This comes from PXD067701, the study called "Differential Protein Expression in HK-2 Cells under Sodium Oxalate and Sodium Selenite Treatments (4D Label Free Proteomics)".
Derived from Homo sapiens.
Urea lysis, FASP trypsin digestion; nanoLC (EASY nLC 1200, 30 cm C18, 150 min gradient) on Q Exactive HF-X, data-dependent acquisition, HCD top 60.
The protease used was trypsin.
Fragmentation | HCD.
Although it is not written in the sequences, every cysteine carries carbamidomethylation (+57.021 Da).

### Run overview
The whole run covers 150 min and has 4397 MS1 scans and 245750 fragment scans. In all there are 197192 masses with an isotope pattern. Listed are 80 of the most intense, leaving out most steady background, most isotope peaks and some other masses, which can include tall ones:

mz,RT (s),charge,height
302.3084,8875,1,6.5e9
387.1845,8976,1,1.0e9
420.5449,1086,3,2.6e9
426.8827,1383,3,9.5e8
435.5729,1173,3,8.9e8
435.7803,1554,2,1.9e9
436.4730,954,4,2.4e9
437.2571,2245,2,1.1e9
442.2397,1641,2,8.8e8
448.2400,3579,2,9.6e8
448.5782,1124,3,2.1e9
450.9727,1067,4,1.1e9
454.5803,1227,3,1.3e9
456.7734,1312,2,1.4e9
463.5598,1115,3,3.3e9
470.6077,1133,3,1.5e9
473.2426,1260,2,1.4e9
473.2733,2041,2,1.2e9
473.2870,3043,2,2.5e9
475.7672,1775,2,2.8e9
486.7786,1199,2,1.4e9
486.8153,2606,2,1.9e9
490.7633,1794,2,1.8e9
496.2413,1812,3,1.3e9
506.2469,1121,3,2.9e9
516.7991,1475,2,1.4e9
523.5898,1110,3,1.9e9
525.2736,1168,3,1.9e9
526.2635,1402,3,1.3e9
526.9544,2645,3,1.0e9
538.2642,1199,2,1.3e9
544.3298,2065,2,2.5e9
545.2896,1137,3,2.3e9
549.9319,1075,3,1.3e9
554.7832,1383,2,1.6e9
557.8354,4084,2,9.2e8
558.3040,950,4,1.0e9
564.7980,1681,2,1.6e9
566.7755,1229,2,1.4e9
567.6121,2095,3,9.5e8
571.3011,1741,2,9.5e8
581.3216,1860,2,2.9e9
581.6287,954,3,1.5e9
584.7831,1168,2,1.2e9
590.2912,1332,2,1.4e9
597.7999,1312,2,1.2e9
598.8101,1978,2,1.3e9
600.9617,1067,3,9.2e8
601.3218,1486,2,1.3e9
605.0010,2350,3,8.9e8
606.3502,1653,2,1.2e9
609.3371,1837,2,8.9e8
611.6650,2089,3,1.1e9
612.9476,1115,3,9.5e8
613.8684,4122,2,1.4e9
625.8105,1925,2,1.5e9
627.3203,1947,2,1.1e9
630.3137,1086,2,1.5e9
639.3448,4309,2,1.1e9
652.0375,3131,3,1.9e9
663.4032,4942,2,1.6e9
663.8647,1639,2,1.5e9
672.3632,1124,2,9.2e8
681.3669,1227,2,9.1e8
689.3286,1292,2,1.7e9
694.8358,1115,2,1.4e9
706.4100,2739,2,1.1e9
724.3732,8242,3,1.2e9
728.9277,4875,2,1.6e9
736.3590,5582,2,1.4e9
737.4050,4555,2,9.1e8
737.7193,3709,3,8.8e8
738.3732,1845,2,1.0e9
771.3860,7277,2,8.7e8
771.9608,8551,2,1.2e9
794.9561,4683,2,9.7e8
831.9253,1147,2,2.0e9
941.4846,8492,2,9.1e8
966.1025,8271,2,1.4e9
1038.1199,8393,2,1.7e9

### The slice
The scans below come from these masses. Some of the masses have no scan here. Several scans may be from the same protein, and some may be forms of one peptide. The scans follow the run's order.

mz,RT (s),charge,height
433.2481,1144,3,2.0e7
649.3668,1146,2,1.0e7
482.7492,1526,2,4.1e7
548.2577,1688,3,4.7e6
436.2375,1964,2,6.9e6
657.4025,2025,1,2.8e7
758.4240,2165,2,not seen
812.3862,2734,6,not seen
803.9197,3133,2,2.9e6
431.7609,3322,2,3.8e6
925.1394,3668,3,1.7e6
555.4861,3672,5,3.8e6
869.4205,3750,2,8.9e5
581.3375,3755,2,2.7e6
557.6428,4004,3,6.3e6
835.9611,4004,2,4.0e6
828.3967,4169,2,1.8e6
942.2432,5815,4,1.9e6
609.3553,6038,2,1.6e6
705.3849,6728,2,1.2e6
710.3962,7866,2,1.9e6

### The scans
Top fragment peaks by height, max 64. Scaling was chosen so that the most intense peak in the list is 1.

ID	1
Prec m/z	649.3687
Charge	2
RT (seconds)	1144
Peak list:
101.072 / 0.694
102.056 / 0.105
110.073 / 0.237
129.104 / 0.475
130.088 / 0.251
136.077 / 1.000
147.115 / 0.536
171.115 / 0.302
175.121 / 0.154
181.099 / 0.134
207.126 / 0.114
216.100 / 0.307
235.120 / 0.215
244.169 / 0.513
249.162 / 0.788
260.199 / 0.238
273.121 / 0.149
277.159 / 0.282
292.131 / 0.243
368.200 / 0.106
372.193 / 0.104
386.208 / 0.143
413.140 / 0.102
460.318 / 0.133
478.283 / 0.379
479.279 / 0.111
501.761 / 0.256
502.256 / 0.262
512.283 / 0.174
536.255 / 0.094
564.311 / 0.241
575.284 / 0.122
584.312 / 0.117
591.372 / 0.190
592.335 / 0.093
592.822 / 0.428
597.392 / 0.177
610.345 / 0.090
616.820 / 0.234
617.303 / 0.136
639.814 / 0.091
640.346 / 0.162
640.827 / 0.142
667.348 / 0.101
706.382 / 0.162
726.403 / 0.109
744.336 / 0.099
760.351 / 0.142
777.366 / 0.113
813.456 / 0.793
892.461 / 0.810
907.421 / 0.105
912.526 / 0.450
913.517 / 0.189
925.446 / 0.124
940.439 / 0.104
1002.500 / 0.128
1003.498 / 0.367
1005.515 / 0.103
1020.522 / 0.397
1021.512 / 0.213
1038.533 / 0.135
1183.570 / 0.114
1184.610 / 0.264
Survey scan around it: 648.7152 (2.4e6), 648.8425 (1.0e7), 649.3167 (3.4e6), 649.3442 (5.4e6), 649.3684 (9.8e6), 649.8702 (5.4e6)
ID: IGSQVSEHSIIK - secure
Protein: DNA replication licensing factor MCM5 (MCM5, P33992)
Assigned peaks: y1 147.115, y2 260.199, y4 460.318, y7 813.456, y8 912.526, y10++ 564.311, y11++ 592.822, b2 171.115, b4 386.208, b9 925.446, b10 1038.533, y1-H2O 129.104, y1-NH3 130.088, y9-NH3++ 512.283, y11-NH3++ 584.312, b4-H2O 368.200, b10-H2O 1020.522, b10-NH3 1021.512, internal-GSQ 273.121, internal-GSQV 372.193, immonium Q 101.072, immonium E 102.056, immonium H 110.073

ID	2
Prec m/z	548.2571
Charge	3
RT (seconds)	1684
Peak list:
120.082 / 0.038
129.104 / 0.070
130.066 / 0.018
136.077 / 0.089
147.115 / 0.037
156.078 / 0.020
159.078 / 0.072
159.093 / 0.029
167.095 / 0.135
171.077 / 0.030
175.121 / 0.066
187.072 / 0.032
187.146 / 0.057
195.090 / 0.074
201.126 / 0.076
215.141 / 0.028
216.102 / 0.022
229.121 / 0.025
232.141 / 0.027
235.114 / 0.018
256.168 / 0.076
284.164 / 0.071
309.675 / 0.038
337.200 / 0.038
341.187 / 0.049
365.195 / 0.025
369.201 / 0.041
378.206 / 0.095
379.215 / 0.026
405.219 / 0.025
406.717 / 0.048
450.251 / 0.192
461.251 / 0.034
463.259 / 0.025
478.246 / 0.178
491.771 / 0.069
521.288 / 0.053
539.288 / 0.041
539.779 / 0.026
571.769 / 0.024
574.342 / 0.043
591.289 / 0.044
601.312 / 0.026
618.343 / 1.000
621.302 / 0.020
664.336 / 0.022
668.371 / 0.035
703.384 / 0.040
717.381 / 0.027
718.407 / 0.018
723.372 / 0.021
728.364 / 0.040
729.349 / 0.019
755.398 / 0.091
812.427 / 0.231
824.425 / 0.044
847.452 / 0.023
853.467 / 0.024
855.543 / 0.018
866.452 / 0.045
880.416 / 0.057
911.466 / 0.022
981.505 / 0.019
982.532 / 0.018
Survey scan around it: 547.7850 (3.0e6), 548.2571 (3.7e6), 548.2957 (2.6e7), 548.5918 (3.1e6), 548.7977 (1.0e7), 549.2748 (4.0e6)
ID: DATNVNNWHWTER - favoured
Protein: Activator of 90 kDa heat shock protein ATPase homolog 1 (AHSA1, O95433), if the peptide is right
Assigned peaks: y1 175.121, y3 405.219, y4 591.289, y5 728.364, y8++ 571.769, y9++ 621.302, b2 187.072, a2 159.078, immonium W 159.093

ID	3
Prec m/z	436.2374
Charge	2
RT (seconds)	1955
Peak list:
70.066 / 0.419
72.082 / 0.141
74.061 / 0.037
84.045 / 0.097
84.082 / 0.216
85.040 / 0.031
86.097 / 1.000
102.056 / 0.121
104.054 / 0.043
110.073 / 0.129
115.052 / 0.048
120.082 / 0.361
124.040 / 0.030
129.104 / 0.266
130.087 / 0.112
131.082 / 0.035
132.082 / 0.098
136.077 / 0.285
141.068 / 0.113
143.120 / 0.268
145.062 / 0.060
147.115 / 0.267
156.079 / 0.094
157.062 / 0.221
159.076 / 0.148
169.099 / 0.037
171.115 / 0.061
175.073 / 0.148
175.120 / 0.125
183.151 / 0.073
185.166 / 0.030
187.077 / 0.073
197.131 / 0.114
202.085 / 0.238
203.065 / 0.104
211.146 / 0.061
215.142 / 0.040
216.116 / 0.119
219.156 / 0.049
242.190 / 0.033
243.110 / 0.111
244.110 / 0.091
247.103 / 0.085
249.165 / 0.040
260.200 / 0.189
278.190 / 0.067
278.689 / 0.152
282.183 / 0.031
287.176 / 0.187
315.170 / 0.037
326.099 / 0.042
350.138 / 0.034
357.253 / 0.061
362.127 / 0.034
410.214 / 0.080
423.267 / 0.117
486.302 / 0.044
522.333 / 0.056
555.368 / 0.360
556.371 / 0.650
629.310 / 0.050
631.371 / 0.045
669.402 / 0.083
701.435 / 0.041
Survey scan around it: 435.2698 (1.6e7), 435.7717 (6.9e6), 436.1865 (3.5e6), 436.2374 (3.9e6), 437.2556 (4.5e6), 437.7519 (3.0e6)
ID: SDFVYLK - uncertain or DAYVYLK - outside chance
Another sequence also explains some of the peaks.
Protein: Disks large homolog 1 (DLG1, Q12959), if the peptide is right
Assigned peaks under the best match: y1 147.115, y2 260.200, y3 423.267, y4 522.333, y5 669.402, b2 203.065, b3 350.138, y1-H2O 129.104, y1-NH3 130.087, y2-H2O 242.190, a2 175.073, internal-FVY 410.214, immonium V 72.082, immonium K-NH3 84.082, immonium L/I 86.097, immonium F 120.082, immonium Y 136.077

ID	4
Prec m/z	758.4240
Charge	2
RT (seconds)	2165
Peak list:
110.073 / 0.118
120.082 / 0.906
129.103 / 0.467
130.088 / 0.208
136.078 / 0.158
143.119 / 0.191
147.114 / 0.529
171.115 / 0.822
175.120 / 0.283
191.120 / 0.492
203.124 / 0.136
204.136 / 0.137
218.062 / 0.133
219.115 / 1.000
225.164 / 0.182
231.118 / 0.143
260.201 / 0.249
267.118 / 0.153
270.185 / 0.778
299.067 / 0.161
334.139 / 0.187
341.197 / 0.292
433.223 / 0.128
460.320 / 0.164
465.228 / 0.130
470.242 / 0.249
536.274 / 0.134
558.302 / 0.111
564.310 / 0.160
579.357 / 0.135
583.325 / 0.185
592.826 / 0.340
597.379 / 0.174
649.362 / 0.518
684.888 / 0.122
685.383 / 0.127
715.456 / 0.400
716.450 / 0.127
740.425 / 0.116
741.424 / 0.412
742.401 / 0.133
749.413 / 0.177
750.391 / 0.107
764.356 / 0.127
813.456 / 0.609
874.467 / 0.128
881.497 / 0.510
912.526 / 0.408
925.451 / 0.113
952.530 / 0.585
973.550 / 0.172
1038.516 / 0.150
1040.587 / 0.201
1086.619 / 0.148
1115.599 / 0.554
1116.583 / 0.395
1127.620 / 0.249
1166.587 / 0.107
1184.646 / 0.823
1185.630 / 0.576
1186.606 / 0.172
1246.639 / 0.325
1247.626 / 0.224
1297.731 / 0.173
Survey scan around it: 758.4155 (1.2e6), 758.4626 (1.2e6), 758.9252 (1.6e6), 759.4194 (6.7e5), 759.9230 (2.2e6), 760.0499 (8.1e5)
Relative to scan 1, the neutral mass is about 218.11 Da heavier. The peaks in common include scan 1's y1, y2, y4, y7, y8, y10++ and y11++.
ID: FAIGSQVSEHSIIK - secure
Protein: DNA replication licensing factor MCM5 (MCM5, P33992)
Assigned peaks: y1 147.114, y2 260.201, y4 460.320, y5 597.379, y7 813.456, y8 912.526, y9 1040.587, y10 1127.620, y10++ 564.310, y11 1184.646, y11++ 592.826, y12 1297.731, y12++ 649.362, y13++ 684.888, b2 219.115, y1-H2O 129.103, y1-NH3 130.088, b7-H2O 685.383, b10-H2O 1038.516, a2 191.120, prec-H2O++ 749.413, internal-IG-CO 143.119, internal-IG 171.115, immonium H 110.073, immonium F 120.082

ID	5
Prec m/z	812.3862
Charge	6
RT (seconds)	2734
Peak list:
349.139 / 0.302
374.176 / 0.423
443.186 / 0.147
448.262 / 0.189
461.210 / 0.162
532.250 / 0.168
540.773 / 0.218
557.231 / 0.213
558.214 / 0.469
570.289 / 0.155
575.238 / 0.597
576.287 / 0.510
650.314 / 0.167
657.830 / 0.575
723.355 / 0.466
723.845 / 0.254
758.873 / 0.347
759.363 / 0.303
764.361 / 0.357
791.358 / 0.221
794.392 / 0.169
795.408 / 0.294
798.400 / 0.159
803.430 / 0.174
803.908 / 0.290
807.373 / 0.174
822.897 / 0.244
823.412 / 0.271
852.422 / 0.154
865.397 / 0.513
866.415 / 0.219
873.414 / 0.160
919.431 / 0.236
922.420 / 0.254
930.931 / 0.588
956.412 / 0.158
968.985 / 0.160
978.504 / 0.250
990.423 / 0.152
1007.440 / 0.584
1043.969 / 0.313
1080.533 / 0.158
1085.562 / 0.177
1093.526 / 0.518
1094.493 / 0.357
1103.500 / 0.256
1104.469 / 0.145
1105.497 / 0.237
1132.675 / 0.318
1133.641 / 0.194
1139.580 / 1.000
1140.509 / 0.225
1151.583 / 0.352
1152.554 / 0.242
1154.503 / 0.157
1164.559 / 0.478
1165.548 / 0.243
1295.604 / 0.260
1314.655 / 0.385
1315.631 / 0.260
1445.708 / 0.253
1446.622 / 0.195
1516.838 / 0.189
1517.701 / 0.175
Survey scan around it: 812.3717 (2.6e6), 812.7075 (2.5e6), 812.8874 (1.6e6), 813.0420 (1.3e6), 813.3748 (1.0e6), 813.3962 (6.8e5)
ID: unknown

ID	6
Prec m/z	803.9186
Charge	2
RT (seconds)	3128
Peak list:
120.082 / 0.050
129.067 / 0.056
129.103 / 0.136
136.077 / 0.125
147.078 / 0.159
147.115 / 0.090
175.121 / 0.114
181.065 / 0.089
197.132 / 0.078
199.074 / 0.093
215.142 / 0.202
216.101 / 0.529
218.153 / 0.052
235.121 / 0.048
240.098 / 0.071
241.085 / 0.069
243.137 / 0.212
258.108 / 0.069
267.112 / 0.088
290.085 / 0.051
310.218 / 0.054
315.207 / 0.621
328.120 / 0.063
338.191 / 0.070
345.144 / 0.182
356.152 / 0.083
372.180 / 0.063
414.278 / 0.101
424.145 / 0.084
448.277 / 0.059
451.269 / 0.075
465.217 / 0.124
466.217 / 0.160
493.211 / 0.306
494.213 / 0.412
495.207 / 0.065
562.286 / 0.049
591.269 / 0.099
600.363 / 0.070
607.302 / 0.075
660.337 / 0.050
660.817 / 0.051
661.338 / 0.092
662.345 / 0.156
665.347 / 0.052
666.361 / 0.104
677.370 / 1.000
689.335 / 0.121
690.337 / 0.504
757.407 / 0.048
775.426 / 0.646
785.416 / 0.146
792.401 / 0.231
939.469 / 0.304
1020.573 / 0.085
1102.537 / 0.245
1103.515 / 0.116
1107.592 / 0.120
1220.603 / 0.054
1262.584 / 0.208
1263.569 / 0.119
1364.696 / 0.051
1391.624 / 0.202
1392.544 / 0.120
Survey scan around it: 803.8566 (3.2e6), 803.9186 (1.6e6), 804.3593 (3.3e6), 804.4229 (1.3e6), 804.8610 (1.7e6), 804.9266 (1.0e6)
ID: IEEQSGSYIWVPAK - secure
Protein: Disks large homolog 1 (DLG1, Q12959)
Assigned peaks: y1 147.115, y2 218.153, y3 315.207, y4 414.278, y5 600.363, y9 1020.573, y10 1107.592, y12 1364.696, b2 243.137, b3 372.180, y1-H2O 129.103, a2 215.142, immonium Y 136.077

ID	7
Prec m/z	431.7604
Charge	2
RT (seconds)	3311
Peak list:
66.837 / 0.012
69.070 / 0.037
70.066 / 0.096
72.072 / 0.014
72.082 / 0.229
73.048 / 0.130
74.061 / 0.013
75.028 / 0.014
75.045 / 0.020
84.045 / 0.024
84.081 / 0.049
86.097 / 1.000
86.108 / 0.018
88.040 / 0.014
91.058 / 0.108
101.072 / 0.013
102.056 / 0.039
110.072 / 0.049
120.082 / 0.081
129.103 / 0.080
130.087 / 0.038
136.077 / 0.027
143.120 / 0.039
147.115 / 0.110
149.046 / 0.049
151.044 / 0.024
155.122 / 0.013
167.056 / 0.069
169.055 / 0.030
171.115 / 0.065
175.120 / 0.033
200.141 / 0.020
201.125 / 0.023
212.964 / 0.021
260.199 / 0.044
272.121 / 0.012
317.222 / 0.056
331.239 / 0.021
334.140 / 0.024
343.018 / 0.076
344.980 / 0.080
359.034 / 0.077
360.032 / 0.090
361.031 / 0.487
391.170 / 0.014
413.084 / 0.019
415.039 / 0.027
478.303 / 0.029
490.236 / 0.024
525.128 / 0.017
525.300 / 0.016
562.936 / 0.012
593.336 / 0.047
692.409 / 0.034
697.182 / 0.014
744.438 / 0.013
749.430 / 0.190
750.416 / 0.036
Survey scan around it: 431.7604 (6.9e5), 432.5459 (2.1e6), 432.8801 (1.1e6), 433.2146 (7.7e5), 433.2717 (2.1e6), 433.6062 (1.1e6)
ID: IGVDFALK - secure
Protein: Ras-related protein Rab-32 (RAB32, Q13637) (or a close relative)
Assigned peaks: y1 147.115, y2 260.199, y3 331.239, y4 478.303, y5 593.336, y6 692.409, y7 749.430, b2 171.115, y1-H2O 129.103, y1-NH3 130.087, a2 143.120, immonium V 72.082, immonium K-NH3 84.081, immonium L/I 86.097, immonium D 88.040, immonium F 120.082

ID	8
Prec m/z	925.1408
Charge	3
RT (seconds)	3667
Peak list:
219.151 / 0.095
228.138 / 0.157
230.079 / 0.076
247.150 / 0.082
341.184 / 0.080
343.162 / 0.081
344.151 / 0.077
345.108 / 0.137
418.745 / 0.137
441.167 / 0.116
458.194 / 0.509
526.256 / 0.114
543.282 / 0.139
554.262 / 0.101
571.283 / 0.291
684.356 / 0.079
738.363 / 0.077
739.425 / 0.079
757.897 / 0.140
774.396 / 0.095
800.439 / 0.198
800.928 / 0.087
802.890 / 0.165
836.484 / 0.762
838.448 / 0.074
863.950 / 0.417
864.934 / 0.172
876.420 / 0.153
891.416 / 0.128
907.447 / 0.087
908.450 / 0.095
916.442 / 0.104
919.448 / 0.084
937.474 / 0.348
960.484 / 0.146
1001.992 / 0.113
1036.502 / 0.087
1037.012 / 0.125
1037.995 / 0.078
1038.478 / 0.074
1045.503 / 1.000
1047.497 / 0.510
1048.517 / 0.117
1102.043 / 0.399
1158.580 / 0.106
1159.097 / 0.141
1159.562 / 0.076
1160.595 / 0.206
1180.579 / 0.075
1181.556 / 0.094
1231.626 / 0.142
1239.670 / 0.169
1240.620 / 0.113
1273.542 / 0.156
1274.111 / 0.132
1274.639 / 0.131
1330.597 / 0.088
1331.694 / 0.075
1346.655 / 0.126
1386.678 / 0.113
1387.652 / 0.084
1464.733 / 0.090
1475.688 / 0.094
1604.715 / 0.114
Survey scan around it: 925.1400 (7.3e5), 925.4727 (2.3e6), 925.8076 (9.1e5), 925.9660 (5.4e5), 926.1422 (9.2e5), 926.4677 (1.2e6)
ID: INDDLISEFPDKFGSCVPHTTRPK - secure
Protein: Disks large homolog 1 (DLG1, Q12959) (or a close relative)
Assigned peaks: y6 739.425, y7 836.484, y7++ 418.745, y12 1386.678, y13++ 757.897, y15++ 863.950, y16++ 937.474, y17++ 1001.992, y18++ 1045.503, y19++ 1102.043, y20++ 1158.580, b2 228.138, b3 343.162, b4 458.194, b5 571.283, b6 684.356, b9 1047.497, b12 1387.652, y18-H2O++ 1036.502, y18-NH3++ 1037.012, b4-NH3 441.167, prec-NH3+++ 919.448, internal-ND 230.079, internal-PDK 341.184

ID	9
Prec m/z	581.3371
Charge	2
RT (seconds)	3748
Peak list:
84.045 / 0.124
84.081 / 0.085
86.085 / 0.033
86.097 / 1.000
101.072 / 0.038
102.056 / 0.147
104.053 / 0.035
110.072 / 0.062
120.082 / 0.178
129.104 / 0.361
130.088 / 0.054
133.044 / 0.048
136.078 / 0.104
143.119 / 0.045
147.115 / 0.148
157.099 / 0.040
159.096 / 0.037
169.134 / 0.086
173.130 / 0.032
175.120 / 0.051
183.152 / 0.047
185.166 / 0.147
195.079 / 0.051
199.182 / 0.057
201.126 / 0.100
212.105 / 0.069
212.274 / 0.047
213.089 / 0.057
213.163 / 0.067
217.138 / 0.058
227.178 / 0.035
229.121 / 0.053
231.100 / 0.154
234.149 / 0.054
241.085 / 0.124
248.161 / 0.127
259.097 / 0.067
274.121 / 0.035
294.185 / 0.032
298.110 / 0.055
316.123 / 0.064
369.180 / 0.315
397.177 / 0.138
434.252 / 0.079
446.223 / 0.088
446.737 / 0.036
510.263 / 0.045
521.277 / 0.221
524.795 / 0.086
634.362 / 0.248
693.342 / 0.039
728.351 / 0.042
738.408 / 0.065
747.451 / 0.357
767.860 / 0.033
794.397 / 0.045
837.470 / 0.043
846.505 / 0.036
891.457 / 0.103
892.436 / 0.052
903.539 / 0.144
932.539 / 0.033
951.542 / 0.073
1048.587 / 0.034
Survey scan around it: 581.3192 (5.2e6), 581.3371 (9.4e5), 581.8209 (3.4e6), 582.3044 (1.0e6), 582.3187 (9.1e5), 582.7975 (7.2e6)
ID: LPNVYEVISK - favoured
Protein: DNA replication licensing factor MCM5 (MCM5, P33992), if the peptide is right
Assigned peaks: y1 147.115, y2 234.149, y6 738.408, y7 837.470, y8 951.542, y9 1048.587, y9++ 524.795, y1-H2O 129.104, y1-NH3 130.088, a2 183.152, immonium E-H2O 84.045, immonium K-NH3 84.081, immonium L/I 86.097, immonium E 102.056, immonium Y 136.078

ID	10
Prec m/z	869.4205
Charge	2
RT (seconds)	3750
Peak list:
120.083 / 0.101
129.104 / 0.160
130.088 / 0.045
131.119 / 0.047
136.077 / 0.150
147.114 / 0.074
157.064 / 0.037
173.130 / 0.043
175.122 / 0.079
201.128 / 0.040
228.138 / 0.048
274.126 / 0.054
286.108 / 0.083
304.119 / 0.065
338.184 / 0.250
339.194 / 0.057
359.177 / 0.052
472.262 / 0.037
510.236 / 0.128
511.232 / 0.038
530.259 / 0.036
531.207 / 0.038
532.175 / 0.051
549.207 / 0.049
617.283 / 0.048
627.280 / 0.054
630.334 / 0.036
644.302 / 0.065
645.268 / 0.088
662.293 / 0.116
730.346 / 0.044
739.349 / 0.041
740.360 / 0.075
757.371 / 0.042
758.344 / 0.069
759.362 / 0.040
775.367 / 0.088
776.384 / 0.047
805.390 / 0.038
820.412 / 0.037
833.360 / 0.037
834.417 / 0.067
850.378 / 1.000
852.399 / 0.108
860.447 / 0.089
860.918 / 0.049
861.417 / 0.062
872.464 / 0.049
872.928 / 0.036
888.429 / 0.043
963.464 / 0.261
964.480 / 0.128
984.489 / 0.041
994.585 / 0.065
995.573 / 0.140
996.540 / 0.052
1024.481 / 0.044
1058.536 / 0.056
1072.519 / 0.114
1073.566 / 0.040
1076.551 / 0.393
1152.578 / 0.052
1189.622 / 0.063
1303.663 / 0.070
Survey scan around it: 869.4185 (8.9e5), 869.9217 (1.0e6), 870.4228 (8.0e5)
ID: SSEMNILIPQDGDYR - secure
Protein: Adenylyl cyclase-associated protein 2 (CAP2, P40123)
Assigned peaks: y1 175.122, y2 338.184, y4 510.236, y7 850.378, y8 963.464, y9 1076.551, y10 1189.622, y11 1303.663, b3 304.119, b5 549.207, b6 662.293, b7 775.367, y7-NH3 833.360, y9-H2O 1058.536, y9-NH3++ 530.259, b2-H2O 157.064, b3-H2O 286.108, b5-NH3 532.175, b6-NH3 645.268, b7-H2O 757.371, b7-NH3 758.344, prec-NH3++ 860.918, internal-NI 228.138, internal-MNI 359.177, internal-MNIL 472.262, immonium Y 136.077, prec-NH3++ M+1 861.417

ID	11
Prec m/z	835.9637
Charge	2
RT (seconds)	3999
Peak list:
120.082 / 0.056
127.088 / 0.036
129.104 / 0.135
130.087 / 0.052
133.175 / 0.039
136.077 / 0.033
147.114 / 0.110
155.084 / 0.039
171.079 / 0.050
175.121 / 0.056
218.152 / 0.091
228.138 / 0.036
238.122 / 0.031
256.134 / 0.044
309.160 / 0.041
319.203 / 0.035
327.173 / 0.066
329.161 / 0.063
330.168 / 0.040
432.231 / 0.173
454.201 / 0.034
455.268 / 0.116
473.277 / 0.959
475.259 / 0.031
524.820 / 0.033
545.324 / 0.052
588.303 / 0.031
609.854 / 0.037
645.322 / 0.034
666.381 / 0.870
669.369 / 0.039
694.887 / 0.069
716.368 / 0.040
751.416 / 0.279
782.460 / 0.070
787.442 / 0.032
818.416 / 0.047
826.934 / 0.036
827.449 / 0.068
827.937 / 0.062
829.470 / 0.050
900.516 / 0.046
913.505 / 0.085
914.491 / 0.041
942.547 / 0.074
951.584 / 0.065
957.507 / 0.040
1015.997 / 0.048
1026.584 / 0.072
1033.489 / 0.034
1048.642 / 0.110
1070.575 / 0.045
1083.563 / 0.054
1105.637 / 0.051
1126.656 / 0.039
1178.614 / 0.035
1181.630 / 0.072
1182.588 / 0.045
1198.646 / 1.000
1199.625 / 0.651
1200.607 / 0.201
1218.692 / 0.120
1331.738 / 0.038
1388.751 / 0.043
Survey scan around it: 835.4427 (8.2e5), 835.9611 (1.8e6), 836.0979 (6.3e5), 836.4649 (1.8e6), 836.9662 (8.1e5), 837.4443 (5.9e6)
ID: RGDINLLMLGDPGTAK - secure
Protein: DNA replication licensing factor MCM5 (MCM5, P33992)
Assigned peaks: y1 147.114, y2 218.152, y3 319.203, y5 473.277, y6 588.303, y7 645.322, b3 329.161, b6 669.369, b7 782.460, b8 913.505, b9 1026.584, b11 1198.646, y1-H2O 129.104, y1-NH3 130.087, y5-H2O 455.268, b11-NH3 1181.630, prec-H2O++ 826.934, prec-NH3++ 827.449, internal-PGT-H2O 238.122, internal-PGT 256.134

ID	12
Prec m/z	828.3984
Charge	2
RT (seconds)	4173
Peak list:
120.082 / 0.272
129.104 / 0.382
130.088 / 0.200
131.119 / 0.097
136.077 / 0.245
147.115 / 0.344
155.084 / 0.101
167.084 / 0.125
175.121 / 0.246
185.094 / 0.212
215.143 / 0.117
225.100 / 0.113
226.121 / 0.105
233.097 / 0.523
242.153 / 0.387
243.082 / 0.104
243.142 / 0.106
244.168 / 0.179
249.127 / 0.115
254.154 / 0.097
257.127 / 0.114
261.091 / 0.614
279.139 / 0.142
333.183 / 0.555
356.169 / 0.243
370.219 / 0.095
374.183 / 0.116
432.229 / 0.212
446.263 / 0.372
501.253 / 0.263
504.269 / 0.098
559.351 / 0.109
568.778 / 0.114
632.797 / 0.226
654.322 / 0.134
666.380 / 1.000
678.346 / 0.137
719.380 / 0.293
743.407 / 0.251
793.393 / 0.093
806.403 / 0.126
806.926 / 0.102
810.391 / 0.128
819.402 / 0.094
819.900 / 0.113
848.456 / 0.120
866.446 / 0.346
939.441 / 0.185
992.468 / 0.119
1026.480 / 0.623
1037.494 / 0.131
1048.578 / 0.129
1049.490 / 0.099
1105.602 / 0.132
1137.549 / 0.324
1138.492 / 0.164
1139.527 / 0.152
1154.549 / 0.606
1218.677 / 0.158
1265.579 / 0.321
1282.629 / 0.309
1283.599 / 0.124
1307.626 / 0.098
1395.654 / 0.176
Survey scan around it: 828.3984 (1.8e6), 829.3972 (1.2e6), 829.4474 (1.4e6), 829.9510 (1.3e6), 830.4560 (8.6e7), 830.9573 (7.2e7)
ID: EMLQQCFCIIGEK - secure
Protein: Caspase activity and apoptosis inhibitor 1 (CAAP1, Q9H8G2)
Assigned peaks: y1 147.115, y3 333.183, y4 446.263, y5 559.351, y6 719.380, y7 866.446, y8 1026.480, y9 1154.549, y11 1395.654, b2 261.091, b3 374.183, y1-H2O 129.104, y1-NH3 130.088, y9-H2O++ 568.778, y10-NH3 1265.579, y10-H2O++ 632.797, b2-H2O 243.082, b3-H2O 356.169, a2 233.097, internal-LQ 242.153, internal-QQ 257.127, internal-MLQQ 501.253, immonium F 120.082

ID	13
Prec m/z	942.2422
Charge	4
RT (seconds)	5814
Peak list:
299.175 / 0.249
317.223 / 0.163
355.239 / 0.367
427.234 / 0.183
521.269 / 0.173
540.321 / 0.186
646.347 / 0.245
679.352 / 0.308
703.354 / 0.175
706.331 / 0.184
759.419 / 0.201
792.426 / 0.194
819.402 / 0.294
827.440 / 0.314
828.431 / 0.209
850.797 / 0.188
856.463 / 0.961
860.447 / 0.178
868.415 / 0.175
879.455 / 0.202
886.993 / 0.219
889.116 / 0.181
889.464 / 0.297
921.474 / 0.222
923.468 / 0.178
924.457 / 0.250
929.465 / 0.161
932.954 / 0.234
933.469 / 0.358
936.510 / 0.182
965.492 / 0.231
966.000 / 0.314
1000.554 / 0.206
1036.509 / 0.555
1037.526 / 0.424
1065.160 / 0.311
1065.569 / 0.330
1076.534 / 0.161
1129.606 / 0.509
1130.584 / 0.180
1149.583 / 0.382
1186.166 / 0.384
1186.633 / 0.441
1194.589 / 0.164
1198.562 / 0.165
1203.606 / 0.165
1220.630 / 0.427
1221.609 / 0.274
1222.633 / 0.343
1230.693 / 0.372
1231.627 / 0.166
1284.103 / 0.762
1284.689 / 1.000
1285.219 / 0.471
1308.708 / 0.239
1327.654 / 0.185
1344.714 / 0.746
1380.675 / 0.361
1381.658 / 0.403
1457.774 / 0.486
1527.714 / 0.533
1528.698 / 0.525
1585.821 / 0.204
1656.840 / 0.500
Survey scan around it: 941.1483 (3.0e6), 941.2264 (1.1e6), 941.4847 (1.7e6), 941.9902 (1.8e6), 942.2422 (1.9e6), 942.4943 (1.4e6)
ID: GQEEYVLSYEPVNQQ[Deamidated]EVNYTRPVIILGPMKDR - uncertain or GQEEYVLSYEPVNQQEVN[Deamidated]YTRPVIILGPMKDR - outside chance or GQEEYVLSYEPVNQ[Deamidated]QEVNYTRPVIILGPMKDR - outside chance
Same sequence; the site is what is uncertain.
Protein: Disks large homolog 1 (DLG1, Q12959)
Assigned peaks under the best match: y5 646.347, y6 703.354, y15++ 886.993, y18++ 1065.569, y19++ 1129.606, y20++ 1186.633, y22++ 1284.689, b7 819.402

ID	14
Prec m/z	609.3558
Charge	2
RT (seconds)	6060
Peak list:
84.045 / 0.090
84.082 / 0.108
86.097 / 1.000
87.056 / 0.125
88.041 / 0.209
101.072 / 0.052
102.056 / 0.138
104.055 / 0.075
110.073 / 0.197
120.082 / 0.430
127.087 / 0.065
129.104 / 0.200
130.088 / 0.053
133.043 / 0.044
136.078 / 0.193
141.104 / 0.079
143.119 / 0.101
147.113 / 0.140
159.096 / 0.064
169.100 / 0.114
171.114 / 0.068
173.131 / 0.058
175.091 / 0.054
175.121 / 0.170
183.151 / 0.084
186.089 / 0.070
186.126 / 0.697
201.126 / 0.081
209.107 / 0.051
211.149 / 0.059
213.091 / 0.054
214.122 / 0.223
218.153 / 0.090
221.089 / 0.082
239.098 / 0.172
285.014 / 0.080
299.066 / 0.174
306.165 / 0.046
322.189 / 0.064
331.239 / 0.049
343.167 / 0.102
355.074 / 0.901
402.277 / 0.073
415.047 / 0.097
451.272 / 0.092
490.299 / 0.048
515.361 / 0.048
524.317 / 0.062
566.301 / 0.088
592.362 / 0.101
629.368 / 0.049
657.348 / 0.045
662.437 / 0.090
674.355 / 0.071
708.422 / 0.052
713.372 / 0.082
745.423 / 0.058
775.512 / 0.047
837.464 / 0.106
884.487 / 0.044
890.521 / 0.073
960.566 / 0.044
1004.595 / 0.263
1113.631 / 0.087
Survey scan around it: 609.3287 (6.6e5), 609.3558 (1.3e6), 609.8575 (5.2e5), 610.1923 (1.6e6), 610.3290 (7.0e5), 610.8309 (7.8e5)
ID: NVNDLFLAIAK - secure
Protein: Ras-related protein Rab-5B (RAB5B, P61020)
Assigned peaks: y1 147.113, y2 218.153, y3 331.239, y4 402.277, y5 515.361, y6 662.437, y7 775.512, y9 1004.595, b2 214.122, y1-H2O 129.104, y1-NH3 130.088, y2-NH3 201.126, a1 87.056, a2 186.126, internal-NDL 343.167, immonium K-NH3 84.082, immonium L/I 86.097, immonium D 88.041, immonium F 120.082

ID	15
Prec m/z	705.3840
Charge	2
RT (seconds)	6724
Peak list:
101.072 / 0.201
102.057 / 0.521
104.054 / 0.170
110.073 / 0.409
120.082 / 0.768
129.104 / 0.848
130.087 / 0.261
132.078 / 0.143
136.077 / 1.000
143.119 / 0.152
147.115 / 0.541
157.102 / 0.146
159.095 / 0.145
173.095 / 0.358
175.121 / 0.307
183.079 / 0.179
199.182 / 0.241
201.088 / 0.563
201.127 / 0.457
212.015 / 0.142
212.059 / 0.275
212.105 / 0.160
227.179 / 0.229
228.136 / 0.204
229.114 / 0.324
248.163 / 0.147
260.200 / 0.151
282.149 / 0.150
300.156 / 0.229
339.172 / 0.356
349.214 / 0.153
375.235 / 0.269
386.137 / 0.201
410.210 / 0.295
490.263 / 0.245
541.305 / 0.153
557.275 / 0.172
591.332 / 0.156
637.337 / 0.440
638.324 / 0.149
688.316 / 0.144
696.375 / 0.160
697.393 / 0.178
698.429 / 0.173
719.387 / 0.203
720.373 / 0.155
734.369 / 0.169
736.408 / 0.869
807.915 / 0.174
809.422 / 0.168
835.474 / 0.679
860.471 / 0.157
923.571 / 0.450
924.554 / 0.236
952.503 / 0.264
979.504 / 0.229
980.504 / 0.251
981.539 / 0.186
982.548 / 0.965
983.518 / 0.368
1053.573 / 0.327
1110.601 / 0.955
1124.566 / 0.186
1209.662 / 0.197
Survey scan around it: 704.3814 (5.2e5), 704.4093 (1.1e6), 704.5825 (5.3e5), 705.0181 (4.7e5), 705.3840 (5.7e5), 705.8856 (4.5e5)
ID: EAVGAFVVFDISR - secure
Protein: Ras-related protein Rab-32 (RAB32, Q13637)
Assigned peaks: y1 175.121, y3 375.235, y4 490.263, y5 637.337, y6 736.408, y7 835.474, y8 982.548, y9 1053.573, y10 1110.601, y11 1209.662, b2 201.088, b3 300.156, y6-NH3 719.387, b2-H2O 183.079, b3-H2O 282.149, b4-H2O 339.172, b5-H2O 410.210, b6-H2O 557.275, a1 102.057, a2 173.095, prec-H2O++ 696.375, internal-AVG 228.136, immonium F 120.082

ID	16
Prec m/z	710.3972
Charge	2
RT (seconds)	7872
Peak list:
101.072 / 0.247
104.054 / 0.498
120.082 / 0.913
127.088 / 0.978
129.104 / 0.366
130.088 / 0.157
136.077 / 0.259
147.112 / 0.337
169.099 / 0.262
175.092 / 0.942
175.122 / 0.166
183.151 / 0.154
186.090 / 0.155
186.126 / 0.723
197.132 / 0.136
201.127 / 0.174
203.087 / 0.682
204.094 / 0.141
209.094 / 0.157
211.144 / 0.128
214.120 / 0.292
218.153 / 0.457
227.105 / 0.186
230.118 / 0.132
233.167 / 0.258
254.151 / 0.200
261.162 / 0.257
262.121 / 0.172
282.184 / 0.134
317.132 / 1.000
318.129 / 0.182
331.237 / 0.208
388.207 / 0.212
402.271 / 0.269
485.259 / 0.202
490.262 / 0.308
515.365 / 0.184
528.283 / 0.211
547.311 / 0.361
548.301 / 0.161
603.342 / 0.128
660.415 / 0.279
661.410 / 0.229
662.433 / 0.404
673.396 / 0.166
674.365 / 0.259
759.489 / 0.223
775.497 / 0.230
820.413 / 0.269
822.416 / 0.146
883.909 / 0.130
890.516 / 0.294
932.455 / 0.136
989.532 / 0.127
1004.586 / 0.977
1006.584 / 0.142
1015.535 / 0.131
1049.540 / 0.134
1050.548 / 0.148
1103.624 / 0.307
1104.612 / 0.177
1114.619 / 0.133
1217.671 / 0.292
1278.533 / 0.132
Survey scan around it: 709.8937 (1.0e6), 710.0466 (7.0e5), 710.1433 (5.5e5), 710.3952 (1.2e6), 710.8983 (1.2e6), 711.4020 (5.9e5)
Relative to scan 14, the neutral mass is about 202.08 Da heavier. The peaks in common include scan 14's y1, y2, y3, y4, y5, y6, y7 and y9.
ID: AMNVNDLFLAIAK - secure
Protein: Ras-related protein Rab-5B (RAB5B, P61020)
Assigned peaks: y1 147.112, y2 218.153, y3 331.237, y4 402.271, y5 515.365, y6 662.433, y7 775.497, y9 1004.586, y10 1103.624, y11 1217.671, b2 203.087, b3 317.132, y1-H2O 129.104, y1-NH3 130.088, y2-NH3 201.127, a2 175.092, internal-NV-CO 186.126, internal-NV 214.120, internal-LF-CO 233.167, internal-LF 261.162, immonium M 104.054, immonium F 120.082

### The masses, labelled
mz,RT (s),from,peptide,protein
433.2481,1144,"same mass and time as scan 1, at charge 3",IGSQVSEHSIIK,MCM5
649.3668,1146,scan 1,IGSQVSEHSIIK,MCM5
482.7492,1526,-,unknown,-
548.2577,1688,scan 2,DATNVNNWHWTER (uncertain),"AHSA1, if the peptide is right"
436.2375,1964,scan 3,SDFVYLK (uncertain),"DLG1, if the peptide is right"
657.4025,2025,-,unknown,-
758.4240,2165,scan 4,FAIGSQVSEHSIIK,MCM5
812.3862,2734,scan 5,unknown,-
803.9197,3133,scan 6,IEEQSGSYIWVPAK,DLG1
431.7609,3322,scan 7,IGVDFALK,RAB32 (or a close relative)
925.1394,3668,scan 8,INDDLISEFPDKFGSCVPHTTRPK,DLG1 (or a close relative)
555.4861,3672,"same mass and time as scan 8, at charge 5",INDDLISEFPDKFGSCVPHTTRPK,DLG1 (or a close relative)
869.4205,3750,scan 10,SSEMNILIPQDGDYR,CAP2
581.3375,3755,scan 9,LPNVYEVISK (uncertain),"MCM5, if the peptide is right"
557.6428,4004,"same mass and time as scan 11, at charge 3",RGDINLLMLGDPGTAK,MCM5
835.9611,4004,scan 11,RGDINLLMLGDPGTAK,MCM5
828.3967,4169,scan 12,EMLQQCFCIIGEK,CAAP1
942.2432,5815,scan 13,GQEEYVLSYEPVNQQ[Deamidated]EVNYTRPVIILGPMKDR (site uncertain),DLG1
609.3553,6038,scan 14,NVNDLFLAIAK,RAB5B
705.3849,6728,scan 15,EAVGAFVVFDISR,RAB32
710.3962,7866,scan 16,AMNVNDLFLAIAK,RAB5B

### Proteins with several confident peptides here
- Scans 1, 4 and 11: 3 peptides of DNA replication licensing factor MCM5 (MCM5, P33992). These scans cover residues 372-387 and 683-696 of its 734 residues. Scan 9 may belong here too.
- Scans 6, 8 and 13: 3 peptides of Disks large homolog 1 (DLG1, Q12959). These scans cover residues 695-750 and 888-901 of its 904 residues. 1 of the peptides could also come from a close relative. Scan 3 may belong here too.
- Scans 7 and 15: 2 peptides of Ras-related protein Rab-32 (RAB32, Q13637). These scans cover residues 58-65 and 98-110 of its 225 residues. 1 of the peptides could also come from a close relative.
- Scans 14 and 16: 2 peptides of Ras-related protein Rab-5B (RAB5B, P61020). These scans cover residues 167-179 of its 215 residues.